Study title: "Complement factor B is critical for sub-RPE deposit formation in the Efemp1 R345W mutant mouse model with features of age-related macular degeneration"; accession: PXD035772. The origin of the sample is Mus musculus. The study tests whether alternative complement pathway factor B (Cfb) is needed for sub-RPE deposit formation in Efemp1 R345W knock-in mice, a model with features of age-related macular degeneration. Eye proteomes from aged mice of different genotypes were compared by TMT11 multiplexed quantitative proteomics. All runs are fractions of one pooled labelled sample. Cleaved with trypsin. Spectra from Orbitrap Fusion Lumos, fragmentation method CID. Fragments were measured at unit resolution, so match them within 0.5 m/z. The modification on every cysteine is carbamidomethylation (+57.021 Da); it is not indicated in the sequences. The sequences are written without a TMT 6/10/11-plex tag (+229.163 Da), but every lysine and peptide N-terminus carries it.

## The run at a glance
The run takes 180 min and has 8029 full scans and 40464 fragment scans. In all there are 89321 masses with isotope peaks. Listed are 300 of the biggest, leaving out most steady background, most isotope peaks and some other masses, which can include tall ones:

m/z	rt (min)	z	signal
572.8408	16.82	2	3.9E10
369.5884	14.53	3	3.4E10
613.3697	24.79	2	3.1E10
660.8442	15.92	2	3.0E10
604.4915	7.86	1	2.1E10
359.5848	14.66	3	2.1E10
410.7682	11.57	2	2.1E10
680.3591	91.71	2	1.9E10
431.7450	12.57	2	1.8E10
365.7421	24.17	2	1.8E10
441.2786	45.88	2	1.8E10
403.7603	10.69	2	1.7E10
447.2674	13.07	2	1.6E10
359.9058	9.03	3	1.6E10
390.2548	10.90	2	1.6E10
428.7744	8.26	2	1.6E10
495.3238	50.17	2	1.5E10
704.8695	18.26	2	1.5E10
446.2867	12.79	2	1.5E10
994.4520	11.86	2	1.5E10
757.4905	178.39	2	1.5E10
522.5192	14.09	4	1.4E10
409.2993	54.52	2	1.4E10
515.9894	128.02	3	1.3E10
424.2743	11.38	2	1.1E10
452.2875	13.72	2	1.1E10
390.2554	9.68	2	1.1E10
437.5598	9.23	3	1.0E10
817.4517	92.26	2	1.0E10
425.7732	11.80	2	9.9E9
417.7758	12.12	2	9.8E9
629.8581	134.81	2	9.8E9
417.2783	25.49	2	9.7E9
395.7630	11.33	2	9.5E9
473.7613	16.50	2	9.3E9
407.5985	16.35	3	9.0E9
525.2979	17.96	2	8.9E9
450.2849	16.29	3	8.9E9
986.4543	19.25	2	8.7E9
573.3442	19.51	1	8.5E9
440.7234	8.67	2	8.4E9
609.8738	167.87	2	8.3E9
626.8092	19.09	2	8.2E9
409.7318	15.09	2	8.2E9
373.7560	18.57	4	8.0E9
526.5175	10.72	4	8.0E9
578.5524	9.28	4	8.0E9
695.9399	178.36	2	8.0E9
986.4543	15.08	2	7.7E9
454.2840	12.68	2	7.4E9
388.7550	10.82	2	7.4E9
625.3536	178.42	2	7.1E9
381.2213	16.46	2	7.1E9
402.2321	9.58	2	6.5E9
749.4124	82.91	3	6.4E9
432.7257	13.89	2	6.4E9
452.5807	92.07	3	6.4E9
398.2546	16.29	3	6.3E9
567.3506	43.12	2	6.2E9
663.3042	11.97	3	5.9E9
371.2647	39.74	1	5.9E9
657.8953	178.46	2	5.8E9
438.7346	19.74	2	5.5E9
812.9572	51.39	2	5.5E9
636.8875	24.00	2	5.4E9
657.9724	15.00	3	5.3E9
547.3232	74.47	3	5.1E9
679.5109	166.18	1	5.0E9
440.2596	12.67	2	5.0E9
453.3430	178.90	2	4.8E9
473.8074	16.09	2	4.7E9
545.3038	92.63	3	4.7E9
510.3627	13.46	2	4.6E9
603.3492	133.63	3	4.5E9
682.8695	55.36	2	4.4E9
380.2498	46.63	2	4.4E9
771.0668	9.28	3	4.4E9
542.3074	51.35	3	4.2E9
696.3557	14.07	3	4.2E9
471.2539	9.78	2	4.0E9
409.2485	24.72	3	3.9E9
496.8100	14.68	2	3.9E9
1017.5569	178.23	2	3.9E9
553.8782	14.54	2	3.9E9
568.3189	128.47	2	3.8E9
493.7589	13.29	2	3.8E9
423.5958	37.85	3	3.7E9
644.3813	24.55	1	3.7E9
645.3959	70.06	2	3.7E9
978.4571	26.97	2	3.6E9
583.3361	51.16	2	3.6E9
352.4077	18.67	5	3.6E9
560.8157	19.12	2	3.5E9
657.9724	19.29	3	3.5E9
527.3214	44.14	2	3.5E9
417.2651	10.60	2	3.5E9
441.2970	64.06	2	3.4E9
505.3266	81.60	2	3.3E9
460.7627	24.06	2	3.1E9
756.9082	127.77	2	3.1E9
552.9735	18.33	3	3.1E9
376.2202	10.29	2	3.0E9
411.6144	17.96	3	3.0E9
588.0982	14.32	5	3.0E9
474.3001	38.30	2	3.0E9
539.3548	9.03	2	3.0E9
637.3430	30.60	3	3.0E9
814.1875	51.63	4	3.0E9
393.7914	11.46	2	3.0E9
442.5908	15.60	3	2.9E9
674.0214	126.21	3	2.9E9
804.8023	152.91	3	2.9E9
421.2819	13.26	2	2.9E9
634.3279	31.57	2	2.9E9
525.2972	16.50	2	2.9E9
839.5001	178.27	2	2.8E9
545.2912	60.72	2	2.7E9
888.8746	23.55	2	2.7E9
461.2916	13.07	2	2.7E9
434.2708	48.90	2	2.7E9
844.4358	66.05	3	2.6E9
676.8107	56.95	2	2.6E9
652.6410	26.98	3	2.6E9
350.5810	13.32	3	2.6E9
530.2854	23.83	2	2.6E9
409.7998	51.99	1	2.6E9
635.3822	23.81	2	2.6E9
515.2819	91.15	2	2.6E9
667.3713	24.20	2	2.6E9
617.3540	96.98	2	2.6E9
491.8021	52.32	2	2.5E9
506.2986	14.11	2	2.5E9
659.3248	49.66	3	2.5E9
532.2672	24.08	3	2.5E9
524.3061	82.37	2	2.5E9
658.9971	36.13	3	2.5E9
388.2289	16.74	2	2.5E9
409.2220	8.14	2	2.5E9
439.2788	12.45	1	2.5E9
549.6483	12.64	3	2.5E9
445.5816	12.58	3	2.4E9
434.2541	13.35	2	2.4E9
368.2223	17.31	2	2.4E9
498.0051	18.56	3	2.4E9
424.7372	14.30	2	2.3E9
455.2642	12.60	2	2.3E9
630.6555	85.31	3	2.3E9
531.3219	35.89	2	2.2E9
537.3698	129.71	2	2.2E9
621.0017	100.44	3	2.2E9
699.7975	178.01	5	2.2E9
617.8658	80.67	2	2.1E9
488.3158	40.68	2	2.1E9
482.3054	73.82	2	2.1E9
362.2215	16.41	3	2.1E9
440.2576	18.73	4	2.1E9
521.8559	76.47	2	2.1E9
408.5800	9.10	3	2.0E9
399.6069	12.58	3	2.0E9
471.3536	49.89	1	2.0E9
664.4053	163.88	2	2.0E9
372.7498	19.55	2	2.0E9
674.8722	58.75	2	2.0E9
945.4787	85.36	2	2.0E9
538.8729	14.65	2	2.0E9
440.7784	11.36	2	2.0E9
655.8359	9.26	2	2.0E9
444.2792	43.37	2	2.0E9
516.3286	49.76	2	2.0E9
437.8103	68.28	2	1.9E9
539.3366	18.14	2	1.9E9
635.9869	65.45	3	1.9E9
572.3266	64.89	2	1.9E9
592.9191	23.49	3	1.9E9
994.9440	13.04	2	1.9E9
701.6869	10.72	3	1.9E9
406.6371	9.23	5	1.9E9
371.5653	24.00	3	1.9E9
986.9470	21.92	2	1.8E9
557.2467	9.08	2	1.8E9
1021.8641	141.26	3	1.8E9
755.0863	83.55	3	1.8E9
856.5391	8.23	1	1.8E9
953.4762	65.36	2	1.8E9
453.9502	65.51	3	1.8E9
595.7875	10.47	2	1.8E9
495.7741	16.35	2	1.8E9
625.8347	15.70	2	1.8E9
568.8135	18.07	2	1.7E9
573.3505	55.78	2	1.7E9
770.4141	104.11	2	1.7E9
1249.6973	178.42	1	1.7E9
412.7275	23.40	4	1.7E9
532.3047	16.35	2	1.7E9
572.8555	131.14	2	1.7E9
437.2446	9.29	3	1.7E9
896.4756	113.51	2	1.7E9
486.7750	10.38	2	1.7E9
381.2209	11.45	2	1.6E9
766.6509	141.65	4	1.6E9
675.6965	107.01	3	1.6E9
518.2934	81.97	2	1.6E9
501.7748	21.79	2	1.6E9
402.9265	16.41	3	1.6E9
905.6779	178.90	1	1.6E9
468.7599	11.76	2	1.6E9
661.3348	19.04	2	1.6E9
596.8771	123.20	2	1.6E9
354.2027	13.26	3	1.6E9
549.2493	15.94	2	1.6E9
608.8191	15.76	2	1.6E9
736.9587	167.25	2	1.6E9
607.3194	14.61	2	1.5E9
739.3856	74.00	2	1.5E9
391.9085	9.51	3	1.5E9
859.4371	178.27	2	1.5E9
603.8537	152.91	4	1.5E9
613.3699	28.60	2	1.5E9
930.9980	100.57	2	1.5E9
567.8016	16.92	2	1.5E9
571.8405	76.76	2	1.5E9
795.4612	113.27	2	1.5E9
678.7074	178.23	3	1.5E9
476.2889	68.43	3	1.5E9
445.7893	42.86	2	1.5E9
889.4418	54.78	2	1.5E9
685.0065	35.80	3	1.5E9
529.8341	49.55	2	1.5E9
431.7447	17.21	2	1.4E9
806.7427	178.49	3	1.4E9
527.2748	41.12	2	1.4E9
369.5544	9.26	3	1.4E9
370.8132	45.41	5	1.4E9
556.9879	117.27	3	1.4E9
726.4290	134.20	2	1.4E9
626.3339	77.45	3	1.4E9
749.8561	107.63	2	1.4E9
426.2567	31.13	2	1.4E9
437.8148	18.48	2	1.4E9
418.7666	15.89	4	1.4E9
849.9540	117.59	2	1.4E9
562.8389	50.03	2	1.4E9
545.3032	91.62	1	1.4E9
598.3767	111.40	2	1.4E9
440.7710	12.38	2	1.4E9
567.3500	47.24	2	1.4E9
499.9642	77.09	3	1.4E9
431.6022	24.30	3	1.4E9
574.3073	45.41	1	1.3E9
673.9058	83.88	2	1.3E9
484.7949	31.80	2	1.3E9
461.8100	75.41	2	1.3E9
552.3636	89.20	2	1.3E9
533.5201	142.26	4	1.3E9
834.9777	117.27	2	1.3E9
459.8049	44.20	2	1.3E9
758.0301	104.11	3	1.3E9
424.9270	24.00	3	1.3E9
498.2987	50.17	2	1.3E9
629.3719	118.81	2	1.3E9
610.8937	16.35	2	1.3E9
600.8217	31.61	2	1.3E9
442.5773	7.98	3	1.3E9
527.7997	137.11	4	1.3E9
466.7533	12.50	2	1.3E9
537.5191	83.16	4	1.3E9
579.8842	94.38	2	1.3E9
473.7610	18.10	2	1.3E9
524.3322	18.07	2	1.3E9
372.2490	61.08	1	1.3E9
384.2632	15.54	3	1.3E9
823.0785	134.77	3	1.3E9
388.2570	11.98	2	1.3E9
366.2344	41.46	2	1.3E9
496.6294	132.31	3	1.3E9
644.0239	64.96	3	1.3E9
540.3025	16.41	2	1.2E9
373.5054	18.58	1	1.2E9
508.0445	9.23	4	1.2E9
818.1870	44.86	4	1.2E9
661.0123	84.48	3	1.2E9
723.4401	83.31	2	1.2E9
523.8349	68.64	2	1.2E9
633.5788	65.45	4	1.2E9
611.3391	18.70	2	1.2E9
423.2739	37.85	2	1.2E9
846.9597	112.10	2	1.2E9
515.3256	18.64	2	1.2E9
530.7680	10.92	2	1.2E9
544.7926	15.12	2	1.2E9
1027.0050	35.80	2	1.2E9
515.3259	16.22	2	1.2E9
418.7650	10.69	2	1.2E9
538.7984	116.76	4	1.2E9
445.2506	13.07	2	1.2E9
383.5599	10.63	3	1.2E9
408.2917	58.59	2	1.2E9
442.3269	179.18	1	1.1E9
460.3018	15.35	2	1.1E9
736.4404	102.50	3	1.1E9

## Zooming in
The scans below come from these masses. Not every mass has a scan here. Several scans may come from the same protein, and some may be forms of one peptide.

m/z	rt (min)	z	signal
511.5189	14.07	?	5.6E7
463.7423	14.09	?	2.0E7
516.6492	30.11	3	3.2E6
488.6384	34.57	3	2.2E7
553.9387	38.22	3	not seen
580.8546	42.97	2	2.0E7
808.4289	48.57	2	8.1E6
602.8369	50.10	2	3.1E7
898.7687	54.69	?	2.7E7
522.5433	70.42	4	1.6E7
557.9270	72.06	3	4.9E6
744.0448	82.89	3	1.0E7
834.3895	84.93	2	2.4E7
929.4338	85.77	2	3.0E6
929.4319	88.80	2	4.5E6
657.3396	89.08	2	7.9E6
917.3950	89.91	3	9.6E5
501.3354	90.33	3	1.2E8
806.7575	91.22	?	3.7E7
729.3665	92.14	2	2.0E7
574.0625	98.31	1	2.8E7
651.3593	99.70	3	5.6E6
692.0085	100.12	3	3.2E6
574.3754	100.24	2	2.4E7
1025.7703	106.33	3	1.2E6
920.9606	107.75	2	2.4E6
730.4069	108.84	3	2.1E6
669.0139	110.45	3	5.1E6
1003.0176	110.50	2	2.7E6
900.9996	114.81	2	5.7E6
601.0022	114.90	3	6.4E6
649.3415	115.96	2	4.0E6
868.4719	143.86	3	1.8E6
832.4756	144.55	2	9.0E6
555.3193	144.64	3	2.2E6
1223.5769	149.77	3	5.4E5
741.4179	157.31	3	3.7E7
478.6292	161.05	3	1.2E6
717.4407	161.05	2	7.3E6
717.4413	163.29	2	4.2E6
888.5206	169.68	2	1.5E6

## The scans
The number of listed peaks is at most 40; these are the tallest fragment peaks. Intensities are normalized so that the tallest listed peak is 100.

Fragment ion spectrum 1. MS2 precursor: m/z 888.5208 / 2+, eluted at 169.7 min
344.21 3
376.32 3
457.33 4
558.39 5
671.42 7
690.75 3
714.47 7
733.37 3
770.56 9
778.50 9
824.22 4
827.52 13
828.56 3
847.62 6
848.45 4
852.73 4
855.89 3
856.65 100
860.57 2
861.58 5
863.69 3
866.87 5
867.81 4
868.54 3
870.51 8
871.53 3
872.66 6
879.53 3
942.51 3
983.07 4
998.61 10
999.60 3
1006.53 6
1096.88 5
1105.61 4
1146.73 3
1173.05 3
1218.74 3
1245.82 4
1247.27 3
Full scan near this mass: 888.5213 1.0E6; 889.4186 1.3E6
Ions assigned:
376.32 → y1
778.50 → y5
1006.53 → y7
1105.61 → y8
1218.74 → y9
344.21 → b1
457.33 → b2
558.39 → b3
671.42 → b4
770.56 → b5
998.61 → b7
868.54 → b6-NH3
879.53 → precursor-H2O^2+
999.60 → b7 M+1
Match: NLTLVDLP(ox)GMTK, likely, 80%; else NLTLVDLPGM(ox)TK, unlikely, 20%
Same sequence; the site is what is uncertain.
From: Dynamin-1 (Dnm1, P39053) (or a close relative)

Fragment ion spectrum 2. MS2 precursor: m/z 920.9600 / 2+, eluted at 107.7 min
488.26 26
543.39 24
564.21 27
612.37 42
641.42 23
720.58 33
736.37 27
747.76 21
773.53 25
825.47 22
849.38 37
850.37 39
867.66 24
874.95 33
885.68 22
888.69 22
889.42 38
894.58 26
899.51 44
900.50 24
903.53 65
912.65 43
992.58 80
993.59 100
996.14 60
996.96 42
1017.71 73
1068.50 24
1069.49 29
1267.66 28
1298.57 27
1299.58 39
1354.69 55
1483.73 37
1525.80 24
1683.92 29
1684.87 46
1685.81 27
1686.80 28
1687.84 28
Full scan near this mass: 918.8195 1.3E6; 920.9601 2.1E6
Ions assigned:
543.39 → y5
773.53 → y7
488.26 → b2
825.47 → b5
1068.50 → b7
1298.57 → b9
Match: EESSYNETELLAAR, probable, 90%
From: Replication factor C subunit 1 (Rfc1, P35601)

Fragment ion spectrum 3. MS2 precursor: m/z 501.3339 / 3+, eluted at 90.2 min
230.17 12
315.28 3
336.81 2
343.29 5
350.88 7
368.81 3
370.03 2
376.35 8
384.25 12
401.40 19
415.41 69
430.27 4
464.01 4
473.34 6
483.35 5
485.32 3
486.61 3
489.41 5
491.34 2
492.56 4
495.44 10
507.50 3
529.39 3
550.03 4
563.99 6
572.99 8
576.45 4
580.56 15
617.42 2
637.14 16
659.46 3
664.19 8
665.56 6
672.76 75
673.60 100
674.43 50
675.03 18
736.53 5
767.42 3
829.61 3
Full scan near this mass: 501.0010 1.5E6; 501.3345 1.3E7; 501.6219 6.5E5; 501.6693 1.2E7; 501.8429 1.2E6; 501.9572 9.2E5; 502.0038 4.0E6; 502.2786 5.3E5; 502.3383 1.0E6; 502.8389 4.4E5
Ions assigned:
376.35 → y1
489.41 → y2
576.45 → y3
673.60 → y4
580.56 → y6^2+
343.29 → b1
350.88 → b2^2+
829.61 → b3
415.41 → b3^2+
464.01 → b4^2+
507.50 → b5^2+
563.99 → b6^2+
315.28 → a1
672.76 → a2
495.44 → precursor-H2O^3+
674.43 → y4 M+1
Match: LKEPSIK, possible, 60%; else LKEPSLK, possible, 40%
The I/L forms fit the peaks equally well.
From: a variant or close relative of Dynamin-1 (Dnm1, P39053)

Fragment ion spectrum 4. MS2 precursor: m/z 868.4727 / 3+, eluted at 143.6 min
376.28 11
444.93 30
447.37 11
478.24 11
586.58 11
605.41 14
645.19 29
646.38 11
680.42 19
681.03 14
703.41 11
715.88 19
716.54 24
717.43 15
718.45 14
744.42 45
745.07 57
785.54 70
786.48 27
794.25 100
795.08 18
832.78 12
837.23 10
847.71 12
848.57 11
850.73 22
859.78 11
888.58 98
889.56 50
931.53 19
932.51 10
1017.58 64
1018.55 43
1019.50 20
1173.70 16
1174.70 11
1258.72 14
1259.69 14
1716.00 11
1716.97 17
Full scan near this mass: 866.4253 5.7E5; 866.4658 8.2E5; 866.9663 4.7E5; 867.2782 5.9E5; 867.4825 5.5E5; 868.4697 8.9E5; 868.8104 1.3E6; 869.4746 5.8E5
Ions assigned:
376.28 → y1
447.37 → y2
605.41 → y4
888.58 → y7
444.93 → y7^2+
1017.58 → y8
1173.70 → y10
832.78 → y15^2+
785.54 → b5
680.42 → b11^2+
715.88 → b12^2+
744.42 → b13^2+
794.25 → b14^2+
1716.00 → b15
786.48 → b5 M+1
889.56 → y7 M+1
1018.55 → y8 M+1
1174.70 → y10 M+1
Match: SVQLQPGSYVAAGVEPGESAAK, probable, 90%
From: F-box only protein 7 (Fbxo7, Q3U7U3)

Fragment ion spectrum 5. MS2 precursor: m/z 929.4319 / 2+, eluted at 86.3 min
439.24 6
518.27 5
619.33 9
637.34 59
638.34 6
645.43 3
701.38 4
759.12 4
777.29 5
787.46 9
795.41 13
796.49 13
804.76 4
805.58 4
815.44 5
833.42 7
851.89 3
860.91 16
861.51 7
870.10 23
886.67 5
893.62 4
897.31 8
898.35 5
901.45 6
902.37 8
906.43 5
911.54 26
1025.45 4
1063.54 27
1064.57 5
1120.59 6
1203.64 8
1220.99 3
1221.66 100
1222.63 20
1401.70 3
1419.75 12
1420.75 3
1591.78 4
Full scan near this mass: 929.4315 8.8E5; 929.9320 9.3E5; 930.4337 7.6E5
Ions assigned:
439.24 → y4
637.34 → y6
795.41 → y8
1025.45 → y10
645.43 → b5
833.42 → b7
1063.54 → b9
1120.59 → b10
1221.66 → b11
1419.75 → b13
1591.78 → b15
619.33 → y6-H2O
906.43 → y9-H2O
815.44 → b7-H2O
1203.64 → b11-H2O
1401.70 → b13-H2O
805.58 → a7
638.34 → y6 M+1
1064.57 → b9 M+1
1222.63 → b11 M+1
1420.75 → b13 M+1
Match: AASADSTTEGTPTDGFT, probable, 90%
From: Core histone macro-H2A.1 (Macroh2a1, Q9QZQ8)

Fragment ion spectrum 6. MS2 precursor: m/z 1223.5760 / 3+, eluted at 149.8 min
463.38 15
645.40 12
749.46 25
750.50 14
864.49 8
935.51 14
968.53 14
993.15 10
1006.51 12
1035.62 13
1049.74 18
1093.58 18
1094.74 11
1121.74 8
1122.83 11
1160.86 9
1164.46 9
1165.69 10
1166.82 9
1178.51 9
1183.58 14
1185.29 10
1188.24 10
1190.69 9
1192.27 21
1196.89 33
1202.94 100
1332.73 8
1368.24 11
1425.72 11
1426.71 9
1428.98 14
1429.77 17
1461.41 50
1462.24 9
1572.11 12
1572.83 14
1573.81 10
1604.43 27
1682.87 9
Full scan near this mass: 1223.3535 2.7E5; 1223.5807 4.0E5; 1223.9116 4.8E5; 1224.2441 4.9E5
Ions assigned:
463.38 → y2
749.46 → y5
864.49 → y6
935.51 → y7
1006.51 → y8
1093.58 → y9
1425.72 → y13
1572.83 → y14
645.40 → b4
1121.74 → b8
1682.87 → b13
1122.83 → b18^2+
750.50 → y5 M+1
1426.71 → y13 M+1
1573.81 → y14 M+1
Match: RGSDELFSTCVSNGPFIM(ox)SSSASAAN(deam)GNDSK, likely, 65%; else RGSDELFSTCVSNGP(ox)FIMSSSASAAN(deam)GNDSK, unlikely, 15%; else RGSDELFSTCVSNGPFIM(ox)SSSASAANGN(deam)DSK, unlikely, 5%
Same sequence; the site is what is uncertain.
From: Polypyrimidine tract-binding protein 1 (Ptbp1, P17225)

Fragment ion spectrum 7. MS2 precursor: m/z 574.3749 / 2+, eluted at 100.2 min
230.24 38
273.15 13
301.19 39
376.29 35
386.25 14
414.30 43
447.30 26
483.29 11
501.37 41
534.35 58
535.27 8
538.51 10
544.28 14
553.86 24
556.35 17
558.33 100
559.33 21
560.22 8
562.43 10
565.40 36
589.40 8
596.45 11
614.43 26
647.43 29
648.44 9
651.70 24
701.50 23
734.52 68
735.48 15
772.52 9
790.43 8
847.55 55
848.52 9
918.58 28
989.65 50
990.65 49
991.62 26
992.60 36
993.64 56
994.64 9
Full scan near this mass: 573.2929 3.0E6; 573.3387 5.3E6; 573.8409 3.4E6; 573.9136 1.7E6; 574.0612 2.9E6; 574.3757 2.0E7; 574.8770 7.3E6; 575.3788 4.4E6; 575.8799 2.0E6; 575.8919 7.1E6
Ions assigned:
376.29 → y1
447.30 → y2
534.35 → y3
647.43 → y4
734.52 → y5
847.55 → y6
301.19 → b1
414.30 → b2
501.37 → b3
614.43 → b4
701.50 → b5
772.52 → b6
483.29 → b3-H2O
596.45 → b4-H2O
273.15 → a1
386.25 → a2
565.40 → precursor-H2O^2+
535.27 → y3 M+1
648.44 → y4 M+1
735.48 → y5 M+1
848.52 → y6 M+1
Match: ALSLSAK, confident, 98%
From: Myosin-binding protein C, fast-type (Mybpc2, Q5XKE0)

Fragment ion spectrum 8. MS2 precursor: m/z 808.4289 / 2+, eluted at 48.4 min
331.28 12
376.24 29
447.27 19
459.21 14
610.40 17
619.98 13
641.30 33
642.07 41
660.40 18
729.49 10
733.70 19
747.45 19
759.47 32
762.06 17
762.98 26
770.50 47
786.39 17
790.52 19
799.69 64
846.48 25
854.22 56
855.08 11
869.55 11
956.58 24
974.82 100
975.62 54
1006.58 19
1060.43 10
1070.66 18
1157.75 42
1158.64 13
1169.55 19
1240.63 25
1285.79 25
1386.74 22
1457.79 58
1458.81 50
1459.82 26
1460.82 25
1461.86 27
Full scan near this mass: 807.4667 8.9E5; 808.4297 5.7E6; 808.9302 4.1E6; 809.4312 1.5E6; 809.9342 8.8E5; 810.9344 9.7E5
Ions assigned:
376.24 → y1
447.27 → y2
610.40 → y3
770.50 → y4
869.55 → y5
956.58 → y6
1070.66 → y7
1157.75 → y8
1285.79 → y9
331.28 → b1
459.21 → b2
660.40 → b4
747.45 → b5
846.48 → b6
1006.58 → b7
1169.55 → b8
1240.63 → b9
729.49 → b5-H2O
799.69 → precursor-H2O^2+
1158.64 → y8 M+1
Match: TQSNSVCYAK, confident, 99%
From: Bifunctional purine biosynthesis protein ATIC (Atic, Q9CWJ9)

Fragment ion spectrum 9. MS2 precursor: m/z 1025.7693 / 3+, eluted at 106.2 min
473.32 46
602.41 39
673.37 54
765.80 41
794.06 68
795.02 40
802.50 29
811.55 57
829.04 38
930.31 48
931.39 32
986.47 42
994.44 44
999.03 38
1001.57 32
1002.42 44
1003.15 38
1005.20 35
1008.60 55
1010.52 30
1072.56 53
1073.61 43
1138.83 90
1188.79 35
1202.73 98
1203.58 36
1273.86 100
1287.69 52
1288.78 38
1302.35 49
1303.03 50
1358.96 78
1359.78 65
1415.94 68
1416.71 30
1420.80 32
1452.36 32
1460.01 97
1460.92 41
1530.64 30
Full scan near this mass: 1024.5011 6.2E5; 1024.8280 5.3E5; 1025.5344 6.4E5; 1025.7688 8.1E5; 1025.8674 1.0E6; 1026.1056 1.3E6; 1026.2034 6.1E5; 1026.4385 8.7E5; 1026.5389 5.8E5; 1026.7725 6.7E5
Ions assigned:
602.41 → y5
673.37 → y6
802.50 → y7
1001.57 → y9
1072.56 → y10
1287.69 → y12
1002.42 → b16^2+
1415.94 → b24^2+
473.32 → y4 or b2
1302.35 → y24^2+ or b22^2+
1288.78 → y12 M+1
Match: QDDADQDM(diox)MM(ox)AGMASQAAQEAELNAR, unlikely, 10%; else QDDADQDMM(diox)M(ox)AGMASQAAQEAELNAR, unlikely, 10%; else QDDADQDM(ox)M(diox)MAGMASQAAQEAELNAR, unlikely, 10%
Same sequence; the site is what is uncertain.
From: Laminin subunit gamma-1 (Lamc1, P02468), if the peptide is right

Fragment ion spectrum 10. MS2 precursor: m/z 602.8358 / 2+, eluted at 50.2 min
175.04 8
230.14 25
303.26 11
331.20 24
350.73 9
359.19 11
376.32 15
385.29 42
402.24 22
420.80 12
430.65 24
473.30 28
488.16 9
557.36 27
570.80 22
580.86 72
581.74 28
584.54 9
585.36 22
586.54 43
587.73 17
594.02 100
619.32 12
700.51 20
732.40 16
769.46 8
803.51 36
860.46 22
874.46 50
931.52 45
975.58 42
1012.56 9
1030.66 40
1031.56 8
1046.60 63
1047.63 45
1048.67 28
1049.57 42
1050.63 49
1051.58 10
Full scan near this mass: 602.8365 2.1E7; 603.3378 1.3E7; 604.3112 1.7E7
Ions assigned:
175.04 → y1
619.32 → y5
732.40 → y6
803.51 → y7
874.46 → y8
331.20 → b1
402.24 → b2
473.30 → b3
586.54 → b4
700.51 → b5
860.46 → b6
931.52 → b7
1030.66 → b8
488.16 → y4-NH3
1012.56 → b8-H2O
303.26 → a1
594.02 → precursor-H2O^2+
587.73 → b4 M+1
1031.56 → b8 M+1
Match: TAALNCAVR, confident, 99%
From: Myosin-binding protein C, fast-type (Mybpc2, Q5XKE0)

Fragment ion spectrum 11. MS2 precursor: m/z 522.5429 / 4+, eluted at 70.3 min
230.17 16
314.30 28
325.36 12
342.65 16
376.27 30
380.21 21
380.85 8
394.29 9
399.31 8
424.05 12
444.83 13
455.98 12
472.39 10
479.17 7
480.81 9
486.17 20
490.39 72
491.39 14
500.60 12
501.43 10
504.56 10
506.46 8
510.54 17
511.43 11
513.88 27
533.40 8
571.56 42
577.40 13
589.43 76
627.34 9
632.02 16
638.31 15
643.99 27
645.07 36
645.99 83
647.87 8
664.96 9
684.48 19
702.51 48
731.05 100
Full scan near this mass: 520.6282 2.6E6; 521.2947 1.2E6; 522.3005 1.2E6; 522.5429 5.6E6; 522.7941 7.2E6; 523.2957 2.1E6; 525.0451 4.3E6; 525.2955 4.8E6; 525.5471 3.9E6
Ions assigned:
376.27 → y1
490.39 → y2
627.34 → y3
684.48 → y4
399.31 → y5^2+
455.98 → y6^2+
664.96 → y9^2+
380.21 → b3^2+
444.83 → b4^2+
589.43 → b6^2+
645.99 → b7^2+
702.51 → b8^2+
731.05 → b9^2+
571.56 → b11^3+
472.39 → y2-H2O
491.39 → y2 M+1
Match: KGDECELLGHNK, confident, 99%
From: Elongation factor Tu, mitochondrial (Tufm, Q8BFR5)

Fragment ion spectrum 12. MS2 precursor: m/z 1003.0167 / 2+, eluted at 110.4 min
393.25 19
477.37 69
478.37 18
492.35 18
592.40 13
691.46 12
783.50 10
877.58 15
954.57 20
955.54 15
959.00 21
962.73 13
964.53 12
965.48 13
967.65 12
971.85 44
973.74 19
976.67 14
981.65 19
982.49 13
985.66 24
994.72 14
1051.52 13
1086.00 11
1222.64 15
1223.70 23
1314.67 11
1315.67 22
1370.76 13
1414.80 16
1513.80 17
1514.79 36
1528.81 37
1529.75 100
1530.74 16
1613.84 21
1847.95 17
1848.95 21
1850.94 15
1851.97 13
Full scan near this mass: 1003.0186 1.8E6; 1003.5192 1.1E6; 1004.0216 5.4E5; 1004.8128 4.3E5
Ions assigned:
477.37 → y2
592.40 → y3
691.46 → y4
877.58 → y6
964.53 → y7
1051.52 → y8
1222.64 → y10
1513.80 → y13
393.25 → b1
492.35 → b2
783.50 → b5
954.57 → b7
1314.67 → b11
1528.81 → b13
478.37 → y2 M+1
955.54 → b7 M+1
Match: YVGSFGNSSGEVDTK, confident, 99%
From: CWF19-like protein 1 (Cwf19l1, Q8CI33)

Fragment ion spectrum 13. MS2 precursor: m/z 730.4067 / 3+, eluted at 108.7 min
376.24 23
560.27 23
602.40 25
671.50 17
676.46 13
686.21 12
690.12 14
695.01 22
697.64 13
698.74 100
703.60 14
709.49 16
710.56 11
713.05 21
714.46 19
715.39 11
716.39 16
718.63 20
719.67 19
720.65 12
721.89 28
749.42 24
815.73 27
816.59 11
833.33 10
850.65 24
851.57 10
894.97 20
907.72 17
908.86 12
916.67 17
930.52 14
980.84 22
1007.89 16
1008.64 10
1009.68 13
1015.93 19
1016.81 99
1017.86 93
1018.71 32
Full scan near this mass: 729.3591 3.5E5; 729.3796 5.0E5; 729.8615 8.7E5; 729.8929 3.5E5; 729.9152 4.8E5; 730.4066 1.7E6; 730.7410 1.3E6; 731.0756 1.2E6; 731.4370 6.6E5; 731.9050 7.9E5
Ions assigned:
376.24 → y1
602.40 → y3
749.42 → y4
815.73 → y12^2+
560.27 → b4
930.52 → b8
907.72 → b15^2+
Match: GSGEGQGQILQRFPEK, probable, 90%
From: Myotubularin-related protein 5 (Sbf1, Q6ZPE2)

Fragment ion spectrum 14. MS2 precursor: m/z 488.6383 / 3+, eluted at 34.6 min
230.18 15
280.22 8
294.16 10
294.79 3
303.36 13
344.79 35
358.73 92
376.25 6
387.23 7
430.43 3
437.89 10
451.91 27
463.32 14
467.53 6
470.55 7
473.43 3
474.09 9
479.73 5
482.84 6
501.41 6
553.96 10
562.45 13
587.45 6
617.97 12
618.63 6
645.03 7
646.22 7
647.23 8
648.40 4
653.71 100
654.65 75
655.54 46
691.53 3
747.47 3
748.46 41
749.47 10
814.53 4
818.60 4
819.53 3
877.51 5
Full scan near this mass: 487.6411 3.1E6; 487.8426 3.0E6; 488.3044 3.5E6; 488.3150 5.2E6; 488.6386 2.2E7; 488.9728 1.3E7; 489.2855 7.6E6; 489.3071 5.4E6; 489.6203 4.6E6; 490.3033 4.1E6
Ions assigned:
376.25 → y1
463.32 → y2
562.45 → y3
691.53 → y4
748.46 → y5
877.51 → y6
587.45 → b1
294.16 → b1^2+
358.73 → b2^2+
387.23 → b3^2+
451.91 → b4^2+
501.41 → b5^2+
482.84 → precursor-H2O^3+
749.47 → y5 M+1
Match: KQ(deam)GEVSK, confident, 99%
From: Core histone macro-H2A.1 (Macroh2a1, Q9QZQ8)

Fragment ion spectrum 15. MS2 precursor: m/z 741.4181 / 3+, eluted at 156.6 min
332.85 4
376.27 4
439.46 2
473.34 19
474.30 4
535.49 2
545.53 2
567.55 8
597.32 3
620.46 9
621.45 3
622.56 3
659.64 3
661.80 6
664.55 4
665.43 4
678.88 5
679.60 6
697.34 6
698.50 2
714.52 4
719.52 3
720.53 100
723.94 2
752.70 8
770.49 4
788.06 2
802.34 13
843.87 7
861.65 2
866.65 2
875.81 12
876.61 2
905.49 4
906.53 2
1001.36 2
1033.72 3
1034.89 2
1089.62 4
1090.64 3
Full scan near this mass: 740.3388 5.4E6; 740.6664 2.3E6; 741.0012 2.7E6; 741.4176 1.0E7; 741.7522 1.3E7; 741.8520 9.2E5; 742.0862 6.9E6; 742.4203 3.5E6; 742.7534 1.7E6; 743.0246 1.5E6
Ions assigned:
376.27 → y1
473.34 → y2
620.46 → y3
719.52 → y4
567.55 → y8^2+
659.64 → y10^2+
332.85 → b3^2+
905.49 → b5
1089.62 → b7
545.53 → b7^2+
678.88 → b10^2+
802.34 → b12^2+
875.81 → b13^2+
474.30 → y2 M+1
621.45 → y3 M+1
1090.64 → b7 M+1
Match: YRDQIPSPGLM(ox)VFPK, probable, 95%
From: Sodium/potassium-transporting ATPase subunit beta-3 (Atp1b3, P97370)

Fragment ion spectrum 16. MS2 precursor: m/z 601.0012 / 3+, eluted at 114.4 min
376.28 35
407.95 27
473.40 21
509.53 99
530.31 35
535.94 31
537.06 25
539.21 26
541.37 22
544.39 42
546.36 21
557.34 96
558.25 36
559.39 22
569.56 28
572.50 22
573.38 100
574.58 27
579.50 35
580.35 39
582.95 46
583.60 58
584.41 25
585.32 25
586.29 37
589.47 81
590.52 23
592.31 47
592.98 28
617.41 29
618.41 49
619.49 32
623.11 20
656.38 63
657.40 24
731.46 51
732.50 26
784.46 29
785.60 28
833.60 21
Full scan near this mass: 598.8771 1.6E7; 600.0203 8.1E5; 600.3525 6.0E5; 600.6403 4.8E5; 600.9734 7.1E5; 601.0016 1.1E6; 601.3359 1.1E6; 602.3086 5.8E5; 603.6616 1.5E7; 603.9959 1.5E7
Ions assigned:
557.34 → y5
656.38 → y6
784.46 → y7
535.94 → y10^2+
592.31 → y11^2+
618.41 → b3
731.46 → b4
509.53 → b7^2+
573.38 → b8^2+
623.11 → b9^2+
558.25 → y5 M+1
657.40 → y6 M+1
732.50 → b4 M+1
Match: FLQITNAQVSHTGR, probable, 90%
From: Hemicentin-1 (Hmcn1, D3YXG0)

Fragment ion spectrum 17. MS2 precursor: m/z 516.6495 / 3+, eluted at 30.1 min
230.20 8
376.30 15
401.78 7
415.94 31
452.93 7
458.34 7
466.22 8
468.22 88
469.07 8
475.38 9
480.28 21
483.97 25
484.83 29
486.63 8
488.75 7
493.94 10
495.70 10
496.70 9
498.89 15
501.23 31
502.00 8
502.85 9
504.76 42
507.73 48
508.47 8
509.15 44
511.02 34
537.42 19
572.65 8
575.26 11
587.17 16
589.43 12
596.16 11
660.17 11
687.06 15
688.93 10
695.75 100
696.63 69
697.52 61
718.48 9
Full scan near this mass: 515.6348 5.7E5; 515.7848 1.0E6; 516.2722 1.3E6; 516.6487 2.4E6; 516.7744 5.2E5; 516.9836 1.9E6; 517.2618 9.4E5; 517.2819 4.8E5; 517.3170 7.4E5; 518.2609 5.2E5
Ions assigned:
376.30 → y1
475.38 → y2
589.43 → y3
718.48 → y4
415.94 → b3^2+
480.28 → b4^2+
537.42 → b5^2+
458.34 → y2-NH3
511.02 → precursor-H2O^3+
Match: KNEENVK, confident, 99%
From: Replication factor C subunit 1 (Rfc1, P35601)

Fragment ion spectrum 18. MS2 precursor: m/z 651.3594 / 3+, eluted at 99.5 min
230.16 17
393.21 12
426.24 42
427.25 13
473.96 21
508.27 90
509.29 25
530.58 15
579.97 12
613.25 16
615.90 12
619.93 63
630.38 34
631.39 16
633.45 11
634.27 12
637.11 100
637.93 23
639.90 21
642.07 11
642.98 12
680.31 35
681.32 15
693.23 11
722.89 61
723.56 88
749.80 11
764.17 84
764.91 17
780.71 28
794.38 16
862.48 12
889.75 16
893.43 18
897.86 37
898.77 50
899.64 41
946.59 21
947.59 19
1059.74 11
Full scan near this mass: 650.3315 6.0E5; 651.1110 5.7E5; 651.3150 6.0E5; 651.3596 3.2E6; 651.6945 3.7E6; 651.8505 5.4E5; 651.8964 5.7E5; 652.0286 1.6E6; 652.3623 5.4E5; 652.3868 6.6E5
Ions assigned:
426.24 → y4
946.59 → y6
473.96 → y6^2+
1059.74 → y7
530.58 → y7^2+
579.97 → y8^2+
637.11 → y9^2+
722.89 → y11^2+
780.71 → y12^2+
393.21 → b1
508.27 → b2
680.31 → b4
794.38 → b5
893.43 → b6
764.17 → b9^2+
889.75 → b12^2+
427.25 → y4 M+1
509.29 → b2 M+1
681.32 → b4 M+1
Match: YN(deam)GDNVIYKPPGR, confident, 99%
From: Endoplasmic reticulum resident protein 44 (Erp44, Q9D1Q6)

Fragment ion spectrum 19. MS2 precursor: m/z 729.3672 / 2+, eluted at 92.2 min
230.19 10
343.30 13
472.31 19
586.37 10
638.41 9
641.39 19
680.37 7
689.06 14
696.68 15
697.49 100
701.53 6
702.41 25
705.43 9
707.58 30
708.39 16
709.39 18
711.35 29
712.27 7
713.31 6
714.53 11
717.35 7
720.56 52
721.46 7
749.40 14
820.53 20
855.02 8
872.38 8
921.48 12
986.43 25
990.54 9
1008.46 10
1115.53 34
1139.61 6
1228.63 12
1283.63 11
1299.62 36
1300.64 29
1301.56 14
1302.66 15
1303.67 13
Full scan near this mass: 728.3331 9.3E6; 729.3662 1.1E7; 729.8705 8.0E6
Ions assigned:
638.41 → y6
709.39 → y7
872.38 → y8
986.43 → y9
1115.53 → y10
343.30 → b1
472.31 → b2
586.37 → b3
749.40 → b4
820.53 → b5
921.48 → b6
1008.46 → b7
1139.61 → b8
1283.63 → b10
990.54 → b7-H2O
720.56 → precursor-H2O^2+
Match: LENYATSMGSR, confident, 99%
From: T-complex protein 1 subunit alpha (Tcp1, P11983)

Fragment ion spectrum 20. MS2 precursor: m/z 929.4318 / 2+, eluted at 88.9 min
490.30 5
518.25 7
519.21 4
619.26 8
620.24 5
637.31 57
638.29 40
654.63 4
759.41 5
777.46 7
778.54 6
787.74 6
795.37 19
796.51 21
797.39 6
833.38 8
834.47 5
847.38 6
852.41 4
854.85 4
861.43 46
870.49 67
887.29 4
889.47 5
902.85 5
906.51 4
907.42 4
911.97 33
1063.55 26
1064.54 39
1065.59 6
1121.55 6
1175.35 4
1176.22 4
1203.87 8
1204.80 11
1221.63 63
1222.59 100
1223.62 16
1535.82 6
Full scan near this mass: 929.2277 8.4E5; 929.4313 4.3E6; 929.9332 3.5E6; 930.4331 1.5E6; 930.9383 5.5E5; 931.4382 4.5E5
Same precursor as scan 5, but 3 min later. The peaks in common include scan 5's b7, b9, b11, y6 and y8.
Ions assigned:
637.31 → y6
795.37 → y8
833.38 → b7
1063.55 → b9
1221.63 → b11
619.26 → y6-H2O
777.46 → y8-H2O
834.47 → b7 M+1
Match: AASADSTTEGTPTDGFT, possible, 60%
From: Core histone macro-H2A.1 (Macroh2a1, Q9QZQ8), if the peptide is right

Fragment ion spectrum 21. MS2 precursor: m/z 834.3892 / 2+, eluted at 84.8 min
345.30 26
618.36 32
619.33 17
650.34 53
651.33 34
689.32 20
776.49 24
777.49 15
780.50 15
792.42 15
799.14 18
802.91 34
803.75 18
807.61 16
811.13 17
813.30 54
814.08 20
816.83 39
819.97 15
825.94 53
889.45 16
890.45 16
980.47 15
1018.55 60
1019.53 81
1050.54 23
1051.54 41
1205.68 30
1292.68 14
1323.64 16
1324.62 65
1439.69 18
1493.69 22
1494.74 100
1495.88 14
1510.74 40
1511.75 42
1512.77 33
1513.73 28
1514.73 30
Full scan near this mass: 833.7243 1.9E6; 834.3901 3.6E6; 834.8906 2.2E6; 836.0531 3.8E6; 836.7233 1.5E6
Ions assigned:
650.34 → y5
1050.54 → y9
1323.64 → y12
345.30 → b1
618.36 → b4
689.32 → b5
776.49 → b6
889.45 → b7
1018.55 → b8
1493.69 → b12
619.33 → b4 M+1
777.49 → b6 M+1
Match: DGSEASLEWSSDR, confident, 99%
From: Laminin subunit gamma-1 (Lamc1, P02468)

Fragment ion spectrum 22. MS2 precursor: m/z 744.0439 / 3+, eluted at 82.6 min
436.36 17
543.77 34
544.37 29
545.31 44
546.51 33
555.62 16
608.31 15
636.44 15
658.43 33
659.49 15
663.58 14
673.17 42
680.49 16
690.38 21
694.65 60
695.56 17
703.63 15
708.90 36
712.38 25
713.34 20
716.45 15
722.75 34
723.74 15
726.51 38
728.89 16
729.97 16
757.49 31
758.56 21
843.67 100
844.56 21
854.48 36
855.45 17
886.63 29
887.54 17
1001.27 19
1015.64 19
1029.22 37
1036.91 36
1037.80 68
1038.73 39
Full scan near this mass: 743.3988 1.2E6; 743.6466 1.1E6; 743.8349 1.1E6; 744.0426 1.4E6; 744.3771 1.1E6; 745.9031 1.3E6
Ions assigned:
436.36 → y7^2+
543.77 → y10^2+
608.31 → y11^2+
673.17 → y12^2+
843.67 → y15^2+
545.31 → b3
658.43 → b4
1015.64 → b7
680.49 → b11^2+
757.49 → b5 or b13^2+
886.63 → b6 or b15^2+
659.49 → b4 M+1
Match: TVDIVEEESGAPGEEQRR, probable, 90%
From: Pre-mRNA-splicing factor ATP-dependent RNA helicase DHX16 (Dhx16, Q921Y1)

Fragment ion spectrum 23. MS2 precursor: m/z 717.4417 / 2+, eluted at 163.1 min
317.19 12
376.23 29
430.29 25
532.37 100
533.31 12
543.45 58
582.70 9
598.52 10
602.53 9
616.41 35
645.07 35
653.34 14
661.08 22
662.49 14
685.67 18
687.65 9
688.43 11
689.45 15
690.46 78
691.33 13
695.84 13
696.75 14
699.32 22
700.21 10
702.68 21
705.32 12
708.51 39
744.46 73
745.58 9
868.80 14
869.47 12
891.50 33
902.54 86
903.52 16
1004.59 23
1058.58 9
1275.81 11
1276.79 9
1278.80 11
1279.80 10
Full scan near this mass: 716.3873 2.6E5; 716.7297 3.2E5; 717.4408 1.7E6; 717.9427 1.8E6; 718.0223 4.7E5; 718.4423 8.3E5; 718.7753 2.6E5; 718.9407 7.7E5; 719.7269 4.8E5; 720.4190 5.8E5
Ions assigned:
376.23 → y1
532.37 → y3
744.46 → y5
891.50 → y6
1004.59 → y7
317.19 → b1
430.29 → b2
543.45 → b3
690.46 → b4
902.54 → b6
1058.58 → b8
662.49 → a4
708.51 → precursor-H2O^2+
533.31 → y3 M+1
691.33 → b4 M+1
745.58 → y5 M+1
903.52 → b6 M+1
Match: SILFPN(deam)GVK, confident, 99%
From: Interphotoreceptor matrix proteoglycan 2 (Impg2, Q80XH2)

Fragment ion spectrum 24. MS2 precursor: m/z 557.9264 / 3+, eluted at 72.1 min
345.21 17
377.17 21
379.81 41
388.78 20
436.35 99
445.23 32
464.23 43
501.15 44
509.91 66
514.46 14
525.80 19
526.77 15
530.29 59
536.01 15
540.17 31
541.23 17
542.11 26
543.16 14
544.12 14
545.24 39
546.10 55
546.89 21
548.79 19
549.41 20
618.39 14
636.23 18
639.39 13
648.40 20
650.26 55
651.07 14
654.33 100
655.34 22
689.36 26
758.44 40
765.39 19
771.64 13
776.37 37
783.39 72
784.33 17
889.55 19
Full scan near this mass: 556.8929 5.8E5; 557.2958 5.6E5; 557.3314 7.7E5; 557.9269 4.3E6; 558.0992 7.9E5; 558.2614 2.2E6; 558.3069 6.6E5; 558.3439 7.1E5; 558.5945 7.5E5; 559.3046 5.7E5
Compared with scan 21, this peptide measures about 3.99 Da heavier. The peaks in common include that scan's b1, b4, b5, b6 and b7. Moved by the same mass: that scan's y5 to 654.33.
Ions assigned:
377.17 → y3
464.23 → y4
654.33 → y5
783.39 → y6
345.21 → b1
618.39 → b4
689.36 → b5
776.37 → b6
388.78 → b6^2+
889.55 → b7
445.23 → b7^2+
509.91 → b8^2+
648.40 → b10^2+
379.81 → b6-H2O^2+
436.35 → b7-H2O^2+
639.39 → b10-H2O^2+
636.23 → y11^2+ or y5-H2O
655.34 → y5 M+1
784.33 → y6 M+1
Match: DGSEASLEW(kyn)SSDR, probable, 90%
From: Laminin subunit gamma-1 (Lamc1, P02468)

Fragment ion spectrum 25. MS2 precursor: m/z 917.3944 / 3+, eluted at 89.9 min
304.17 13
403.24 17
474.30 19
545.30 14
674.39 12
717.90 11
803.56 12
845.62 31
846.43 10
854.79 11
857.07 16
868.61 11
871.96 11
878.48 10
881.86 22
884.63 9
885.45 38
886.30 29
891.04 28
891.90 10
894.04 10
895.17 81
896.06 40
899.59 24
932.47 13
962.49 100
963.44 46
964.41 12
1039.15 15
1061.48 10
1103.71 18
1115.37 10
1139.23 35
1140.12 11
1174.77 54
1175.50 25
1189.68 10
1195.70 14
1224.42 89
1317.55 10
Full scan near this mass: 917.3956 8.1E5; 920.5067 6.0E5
Ions assigned:
304.17 → y2
403.24 → y3
474.30 → y4
545.30 → y5
803.56 → y7
932.47 → y8
1061.48 → y9
895.17 → y15^2+
962.49 → b8
1317.55 → b11
845.62 → b14^2+
1103.71 → b18^2+
1139.23 → b19^2+
1174.77 → b20^2+
1224.42 → b21^2+
674.39 → y6 or b5
1039.15 → y18^2+ or b17^2+
963.44 → b8 M+1
Match: CLGGGCGAPEEENEEEEEAAVER, confident, 99%
From: Anoctamin-8 (Ano8, Q6PB70)

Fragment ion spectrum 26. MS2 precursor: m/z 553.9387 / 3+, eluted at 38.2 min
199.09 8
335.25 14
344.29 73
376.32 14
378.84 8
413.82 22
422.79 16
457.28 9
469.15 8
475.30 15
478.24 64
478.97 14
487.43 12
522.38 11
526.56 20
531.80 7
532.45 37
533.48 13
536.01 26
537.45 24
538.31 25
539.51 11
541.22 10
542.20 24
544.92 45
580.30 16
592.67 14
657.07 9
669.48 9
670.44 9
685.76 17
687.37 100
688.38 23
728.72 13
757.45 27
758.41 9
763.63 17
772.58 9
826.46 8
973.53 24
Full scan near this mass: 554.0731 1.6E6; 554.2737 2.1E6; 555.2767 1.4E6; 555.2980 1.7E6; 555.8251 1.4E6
Ions assigned:
475.30 → y4
687.37 → y6
344.29 → y6^2+
541.22 → b3
757.45 → b5
422.79 → b6^2+
973.53 → b7
487.43 → b7^2+
536.01 → b8^2+
457.28 → y4-H2O
826.46 → b6-H2O
413.82 → b6-H2O^2+
478.24 → b7-H2O^2+
670.44 → b11-H2O^2+ or y6-NH3
688.38 → y6 M+1
758.41 → b5 M+1
Match: VPDSESEPDTAQR, probable, 90%
From: Ribosomal RNA processing protein 1 homolog B (Rrp1b, Q91YK2)

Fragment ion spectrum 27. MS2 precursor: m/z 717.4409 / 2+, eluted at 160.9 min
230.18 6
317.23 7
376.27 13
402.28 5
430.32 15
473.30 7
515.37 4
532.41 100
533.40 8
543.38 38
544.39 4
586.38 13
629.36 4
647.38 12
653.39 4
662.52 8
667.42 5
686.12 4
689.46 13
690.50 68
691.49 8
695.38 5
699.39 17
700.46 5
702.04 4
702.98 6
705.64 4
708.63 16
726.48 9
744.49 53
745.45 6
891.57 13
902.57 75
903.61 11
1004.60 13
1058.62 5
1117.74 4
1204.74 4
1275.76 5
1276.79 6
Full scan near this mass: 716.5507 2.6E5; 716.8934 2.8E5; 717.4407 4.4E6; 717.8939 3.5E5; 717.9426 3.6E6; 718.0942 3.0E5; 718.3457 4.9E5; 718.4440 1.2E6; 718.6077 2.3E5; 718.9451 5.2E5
Same precursor as scan 23, but 2 min earlier. The peaks in common include that scan's b4, b6, b8, y1, y3, y5, y6 and y7.
Ions assigned:
376.27 → y1
532.41 → y3
647.38 → y4
744.49 → y5
891.57 → y6
1004.60 → y7
1117.74 → y8
317.23 → b1
430.32 → b2
543.38 → b3
690.50 → b4
902.57 → b6
1058.62 → b8
629.36 → y4-H2O
726.48 → y5-H2O
402.28 → a2
662.52 → a4
708.63 → precursor-H2O^2+
533.40 → y3 M+1
544.39 → b3 M+1
691.49 → b4 M+1
745.45 → y5 M+1
903.61 → b6 M+1
Match: SILFPN(deam)GVK, confident, 99%
From: Interphotoreceptor matrix proteoglycan 2 (Impg2, Q80XH2)

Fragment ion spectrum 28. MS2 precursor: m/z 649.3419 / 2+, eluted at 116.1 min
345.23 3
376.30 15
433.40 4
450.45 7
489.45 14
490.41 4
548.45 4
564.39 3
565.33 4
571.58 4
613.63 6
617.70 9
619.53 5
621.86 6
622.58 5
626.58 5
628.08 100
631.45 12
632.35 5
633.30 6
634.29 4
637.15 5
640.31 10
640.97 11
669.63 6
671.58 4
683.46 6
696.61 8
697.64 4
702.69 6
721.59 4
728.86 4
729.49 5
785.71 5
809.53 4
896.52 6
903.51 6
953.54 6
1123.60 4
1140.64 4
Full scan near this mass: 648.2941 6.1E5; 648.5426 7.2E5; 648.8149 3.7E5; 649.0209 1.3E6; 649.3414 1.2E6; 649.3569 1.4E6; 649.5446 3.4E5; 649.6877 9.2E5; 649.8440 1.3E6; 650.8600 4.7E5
Ions assigned:
489.45 → y4
953.54 → y8
345.23 → b1
565.33 → b3
809.53 → b5
1123.60 → b8
640.31 → precursor-H2O^2+
490.41 → y4 M+1
Match: DGYMLSLNR, confident, 99%
From: Fetuin-B (Fetub, Q9QXC1)

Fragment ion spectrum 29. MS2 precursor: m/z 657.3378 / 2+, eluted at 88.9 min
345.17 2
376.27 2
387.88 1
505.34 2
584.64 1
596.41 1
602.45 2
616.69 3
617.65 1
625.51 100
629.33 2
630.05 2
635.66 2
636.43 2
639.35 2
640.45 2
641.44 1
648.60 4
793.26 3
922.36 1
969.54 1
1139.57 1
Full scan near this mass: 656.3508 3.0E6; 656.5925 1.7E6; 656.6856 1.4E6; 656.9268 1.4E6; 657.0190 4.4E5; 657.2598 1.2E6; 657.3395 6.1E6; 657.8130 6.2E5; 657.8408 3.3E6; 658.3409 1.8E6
Ions assigned:
602.45 → y5
1139.57 → b8
648.60 → precursor-H2O^2+
Match: DGYM(ox)LSLNR, probable, 90%
From: Fetuin-B (Fetub, Q9QXC1)

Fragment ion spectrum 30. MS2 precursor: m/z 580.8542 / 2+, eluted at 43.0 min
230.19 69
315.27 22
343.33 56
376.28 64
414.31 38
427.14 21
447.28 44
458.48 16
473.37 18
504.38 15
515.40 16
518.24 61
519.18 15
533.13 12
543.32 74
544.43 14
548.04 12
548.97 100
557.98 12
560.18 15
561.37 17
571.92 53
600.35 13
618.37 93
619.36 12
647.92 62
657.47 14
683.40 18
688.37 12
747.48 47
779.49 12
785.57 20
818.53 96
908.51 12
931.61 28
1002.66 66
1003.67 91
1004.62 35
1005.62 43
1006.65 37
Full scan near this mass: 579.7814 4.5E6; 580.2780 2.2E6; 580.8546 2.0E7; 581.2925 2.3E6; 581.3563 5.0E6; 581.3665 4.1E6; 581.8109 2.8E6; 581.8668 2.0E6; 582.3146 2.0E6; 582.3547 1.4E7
Ions assigned:
376.28 → y1
447.28 → y2
504.38 → y3
561.37 → y4
618.37 → y5
747.48 → y6
818.53 → y7
343.33 → b1
414.31 → b2
543.32 → b3
600.35 → b4
657.47 → b5
785.57 → b7
315.27 → a1
515.40 → a3
571.92 → precursor-H2O^2+
544.43 → b3 M+1
619.36 → y5 M+1
Match: LAEGGGAK, confident, 98%
From: Elongation factor Tu, mitochondrial (Tufm, Q8BFR5)

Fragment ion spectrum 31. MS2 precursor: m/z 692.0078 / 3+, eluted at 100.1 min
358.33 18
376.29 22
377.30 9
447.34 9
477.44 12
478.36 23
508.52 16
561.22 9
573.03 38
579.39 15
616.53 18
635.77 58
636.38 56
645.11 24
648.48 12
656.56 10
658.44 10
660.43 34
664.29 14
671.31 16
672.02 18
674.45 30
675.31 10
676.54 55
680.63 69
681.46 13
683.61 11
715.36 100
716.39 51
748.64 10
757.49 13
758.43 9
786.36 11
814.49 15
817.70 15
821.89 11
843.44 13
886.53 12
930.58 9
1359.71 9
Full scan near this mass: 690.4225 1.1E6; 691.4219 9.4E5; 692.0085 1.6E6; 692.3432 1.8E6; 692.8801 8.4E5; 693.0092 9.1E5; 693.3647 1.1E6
Against scan 22, this peptide measures about 156.11 Da lighter. Shared peaks include scan 22's b4 and b11^2+. Moved by the same mass, divided by the ion's charge: scan 22's y7^2+ to 358.33 (y6^2+ here).
Ions assigned:
561.22 → y4
715.36 → y6
358.33 → y6^2+
786.36 → y7
843.44 → y8
930.58 → y9
658.44 → b4
508.52 → b7^2+
573.03 → b8^2+
616.53 → b9^2+
645.11 → b10^2+
1359.71 → b11
680.63 → b11^2+
821.89 → b14^2+
635.77 → b10-H2O^2+
671.31 → b11-H2O^2+
748.64 → b13-H2O^2+
757.49 → b5 or b13^2+
886.53 → b6 or b15^2+
716.39 → y6 M+1
Match: TVDIVEEESGAPGEEQR, confident, 99%
From: Pre-mRNA-splicing factor ATP-dependent RNA helicase DHX16 (Dhx16, Q921Y1)

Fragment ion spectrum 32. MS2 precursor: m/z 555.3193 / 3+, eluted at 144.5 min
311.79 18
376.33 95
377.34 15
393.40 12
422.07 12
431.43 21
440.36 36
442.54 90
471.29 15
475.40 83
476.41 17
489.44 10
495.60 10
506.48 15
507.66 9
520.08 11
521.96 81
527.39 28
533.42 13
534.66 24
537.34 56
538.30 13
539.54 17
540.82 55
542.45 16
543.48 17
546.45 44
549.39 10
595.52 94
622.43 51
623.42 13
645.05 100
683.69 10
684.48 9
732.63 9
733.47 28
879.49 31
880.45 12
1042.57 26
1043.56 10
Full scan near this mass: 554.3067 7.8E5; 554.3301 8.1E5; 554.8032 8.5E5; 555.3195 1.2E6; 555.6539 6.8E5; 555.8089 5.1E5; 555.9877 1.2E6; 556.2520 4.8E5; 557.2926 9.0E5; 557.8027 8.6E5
Ions assigned:
376.33 → y1
475.40 → y2
622.43 → y3
311.79 → y3^2+
422.07 → y5^2+
506.48 → b2
879.49 → b6
440.36 → b6^2+
1042.57 → b7
521.96 → b7^2+
595.52 → b8^2+
645.05 → b9^2+
431.43 → b6-H2O^2+
393.40 → y4^2+ or b1
549.39 → precursor-H2O^3+
377.34 → y1 M+1
476.41 → y2 M+1
623.42 → y3 M+1
880.45 → b6 M+1
1043.56 → b7 M+1
Match: YITQSGYFVK, confident, 99%
From: ADP-ribosylhydrolase ARH1 (Adprh, P54923)

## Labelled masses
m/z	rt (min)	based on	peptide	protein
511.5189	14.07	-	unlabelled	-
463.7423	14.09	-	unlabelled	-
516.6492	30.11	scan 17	KNEENVK	Rfc1
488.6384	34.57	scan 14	KQ(deam)GEVSK	Macroh2a1
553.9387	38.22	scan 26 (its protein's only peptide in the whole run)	VPDSESEPDTAQR	Rrp1b (rests on one peptide)
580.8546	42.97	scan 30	LAEGGGAK	Tufm
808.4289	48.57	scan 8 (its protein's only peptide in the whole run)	TQSNSVCYAK	Atic (rests on one peptide)
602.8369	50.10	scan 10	TAALNCAVR	Mybpc2
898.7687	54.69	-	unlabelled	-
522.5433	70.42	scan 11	KGDECELLGHNK	Tufm
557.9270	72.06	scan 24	DGSEASLEW(kyn)SSDR	Lamc1
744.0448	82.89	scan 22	TVDIVEEESGAPGEEQRR	Dhx16
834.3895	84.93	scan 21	DGSEASLEWSSDR	Lamc1
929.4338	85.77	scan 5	AASADSTTEGTPTDGFT	Macroh2a1
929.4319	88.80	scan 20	AASADSTTEGTPTDGFT (uncertain)	Macroh2a1, if the peptide is right
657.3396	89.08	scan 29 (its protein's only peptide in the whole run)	DGYM(ox)LSLNR	Fetub (rests on one peptide)
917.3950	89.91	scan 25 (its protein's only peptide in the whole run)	CLGGGCGAPEEENEEEEEAAVER	Ano8 (rests on one peptide)
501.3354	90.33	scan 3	LKEPSIK (I or L uncertain)	a variant or close relative of Dnm1
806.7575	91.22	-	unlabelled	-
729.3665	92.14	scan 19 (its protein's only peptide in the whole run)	LENYATSMGSR	Tcp1 (rests on one peptide)
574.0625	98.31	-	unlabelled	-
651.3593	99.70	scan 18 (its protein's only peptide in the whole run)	YN(deam)GDNVIYKPPGR	Erp44 (rests on one peptide)
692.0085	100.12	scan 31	TVDIVEEESGAPGEEQR	Dhx16
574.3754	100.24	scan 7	ALSLSAK	Mybpc2
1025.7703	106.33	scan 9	QDDADQDM(diox)MM(ox)AGMASQAAQEAELNAR (only a guess)	Lamc1, if the peptide is right
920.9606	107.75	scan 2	EESSYNETELLAAR	Rfc1
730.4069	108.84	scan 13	GSGEGQGQILQRFPEK	Sbf1
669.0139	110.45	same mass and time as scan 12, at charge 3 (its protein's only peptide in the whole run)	YVGSFGNSSGEVDTK	Cwf19l1 (rests on one peptide)
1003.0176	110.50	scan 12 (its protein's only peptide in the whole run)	YVGSFGNSSGEVDTK	Cwf19l1 (rests on one peptide)
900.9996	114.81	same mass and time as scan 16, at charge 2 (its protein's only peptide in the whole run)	FLQITNAQVSHTGR	Hmcn1 (rests on one peptide)
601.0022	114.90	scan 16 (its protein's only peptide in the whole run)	FLQITNAQVSHTGR	Hmcn1 (rests on one peptide)
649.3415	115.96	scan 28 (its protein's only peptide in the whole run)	DGYMLSLNR	Fetub (rests on one peptide)
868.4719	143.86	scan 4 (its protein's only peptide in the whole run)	SVQLQPGSYVAAGVEPGESAAK	Fbxo7 (rests on one peptide)
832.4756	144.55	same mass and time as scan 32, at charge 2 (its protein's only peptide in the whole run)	YITQSGYFVK	Adprh (rests on one peptide)
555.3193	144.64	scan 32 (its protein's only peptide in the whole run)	YITQSGYFVK	Adprh (rests on one peptide)
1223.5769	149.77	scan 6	RGSDELFSTCVSNGPFIM(ox)SSSASAAN(deam)GNDSK (site uncertain)	Ptbp1
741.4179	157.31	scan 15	YRDQIPSPGLM(ox)VFPK	Atp1b3
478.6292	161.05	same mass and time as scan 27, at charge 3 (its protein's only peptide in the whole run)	SILFPN(deam)GVK	Impg2 (rests on one peptide)
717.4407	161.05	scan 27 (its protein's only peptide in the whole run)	SILFPN(deam)GVK	Impg2 (rests on one peptide)
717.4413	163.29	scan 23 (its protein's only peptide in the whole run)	SILFPN(deam)GVK	Impg2 (rests on one peptide)
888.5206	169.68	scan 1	NLTLVDLP(ox)GMTK (site uncertain)	Dnm1 (or a close relative)

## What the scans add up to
- Scans 1 and 3: 2 peptides of Dynamin-1 (Dnm1, P39053) or of its close relatives.
- Scans 2 and 17: 2 peptides of Replication factor C subunit 1 (Rfc1, P35601). These scans cover residues 142-148 and 323-336 of its 1131 residues.
- Scans 5 and 14: 2 peptides of Core histone macro-H2A.1 (Macroh2a1, Q9QZQ8). These scans cover residues 161-184 of its 369 residues. Scan 20 may belong here too.
- Scans 7 and 10: 2 peptides of Myosin-binding protein C, fast-type (Mybpc2, Q5XKE0). These scans cover residues 511-517 and 1059-1067 of its 1136 residues.
- Scans 11 and 30: 2 peptides of Elongation factor Tu, mitochondrial (Tufm, Q8BFR5). These scans cover residues 81-88 and 286-297 of its 452 residues.
- Scans 22 and 31: 2 peptides of Pre-mRNA-splicing factor ATP-dependent RNA helicase DHX16 (Dhx16, Q921Y1). These scans cover residues 314-331 of its 1044 residues.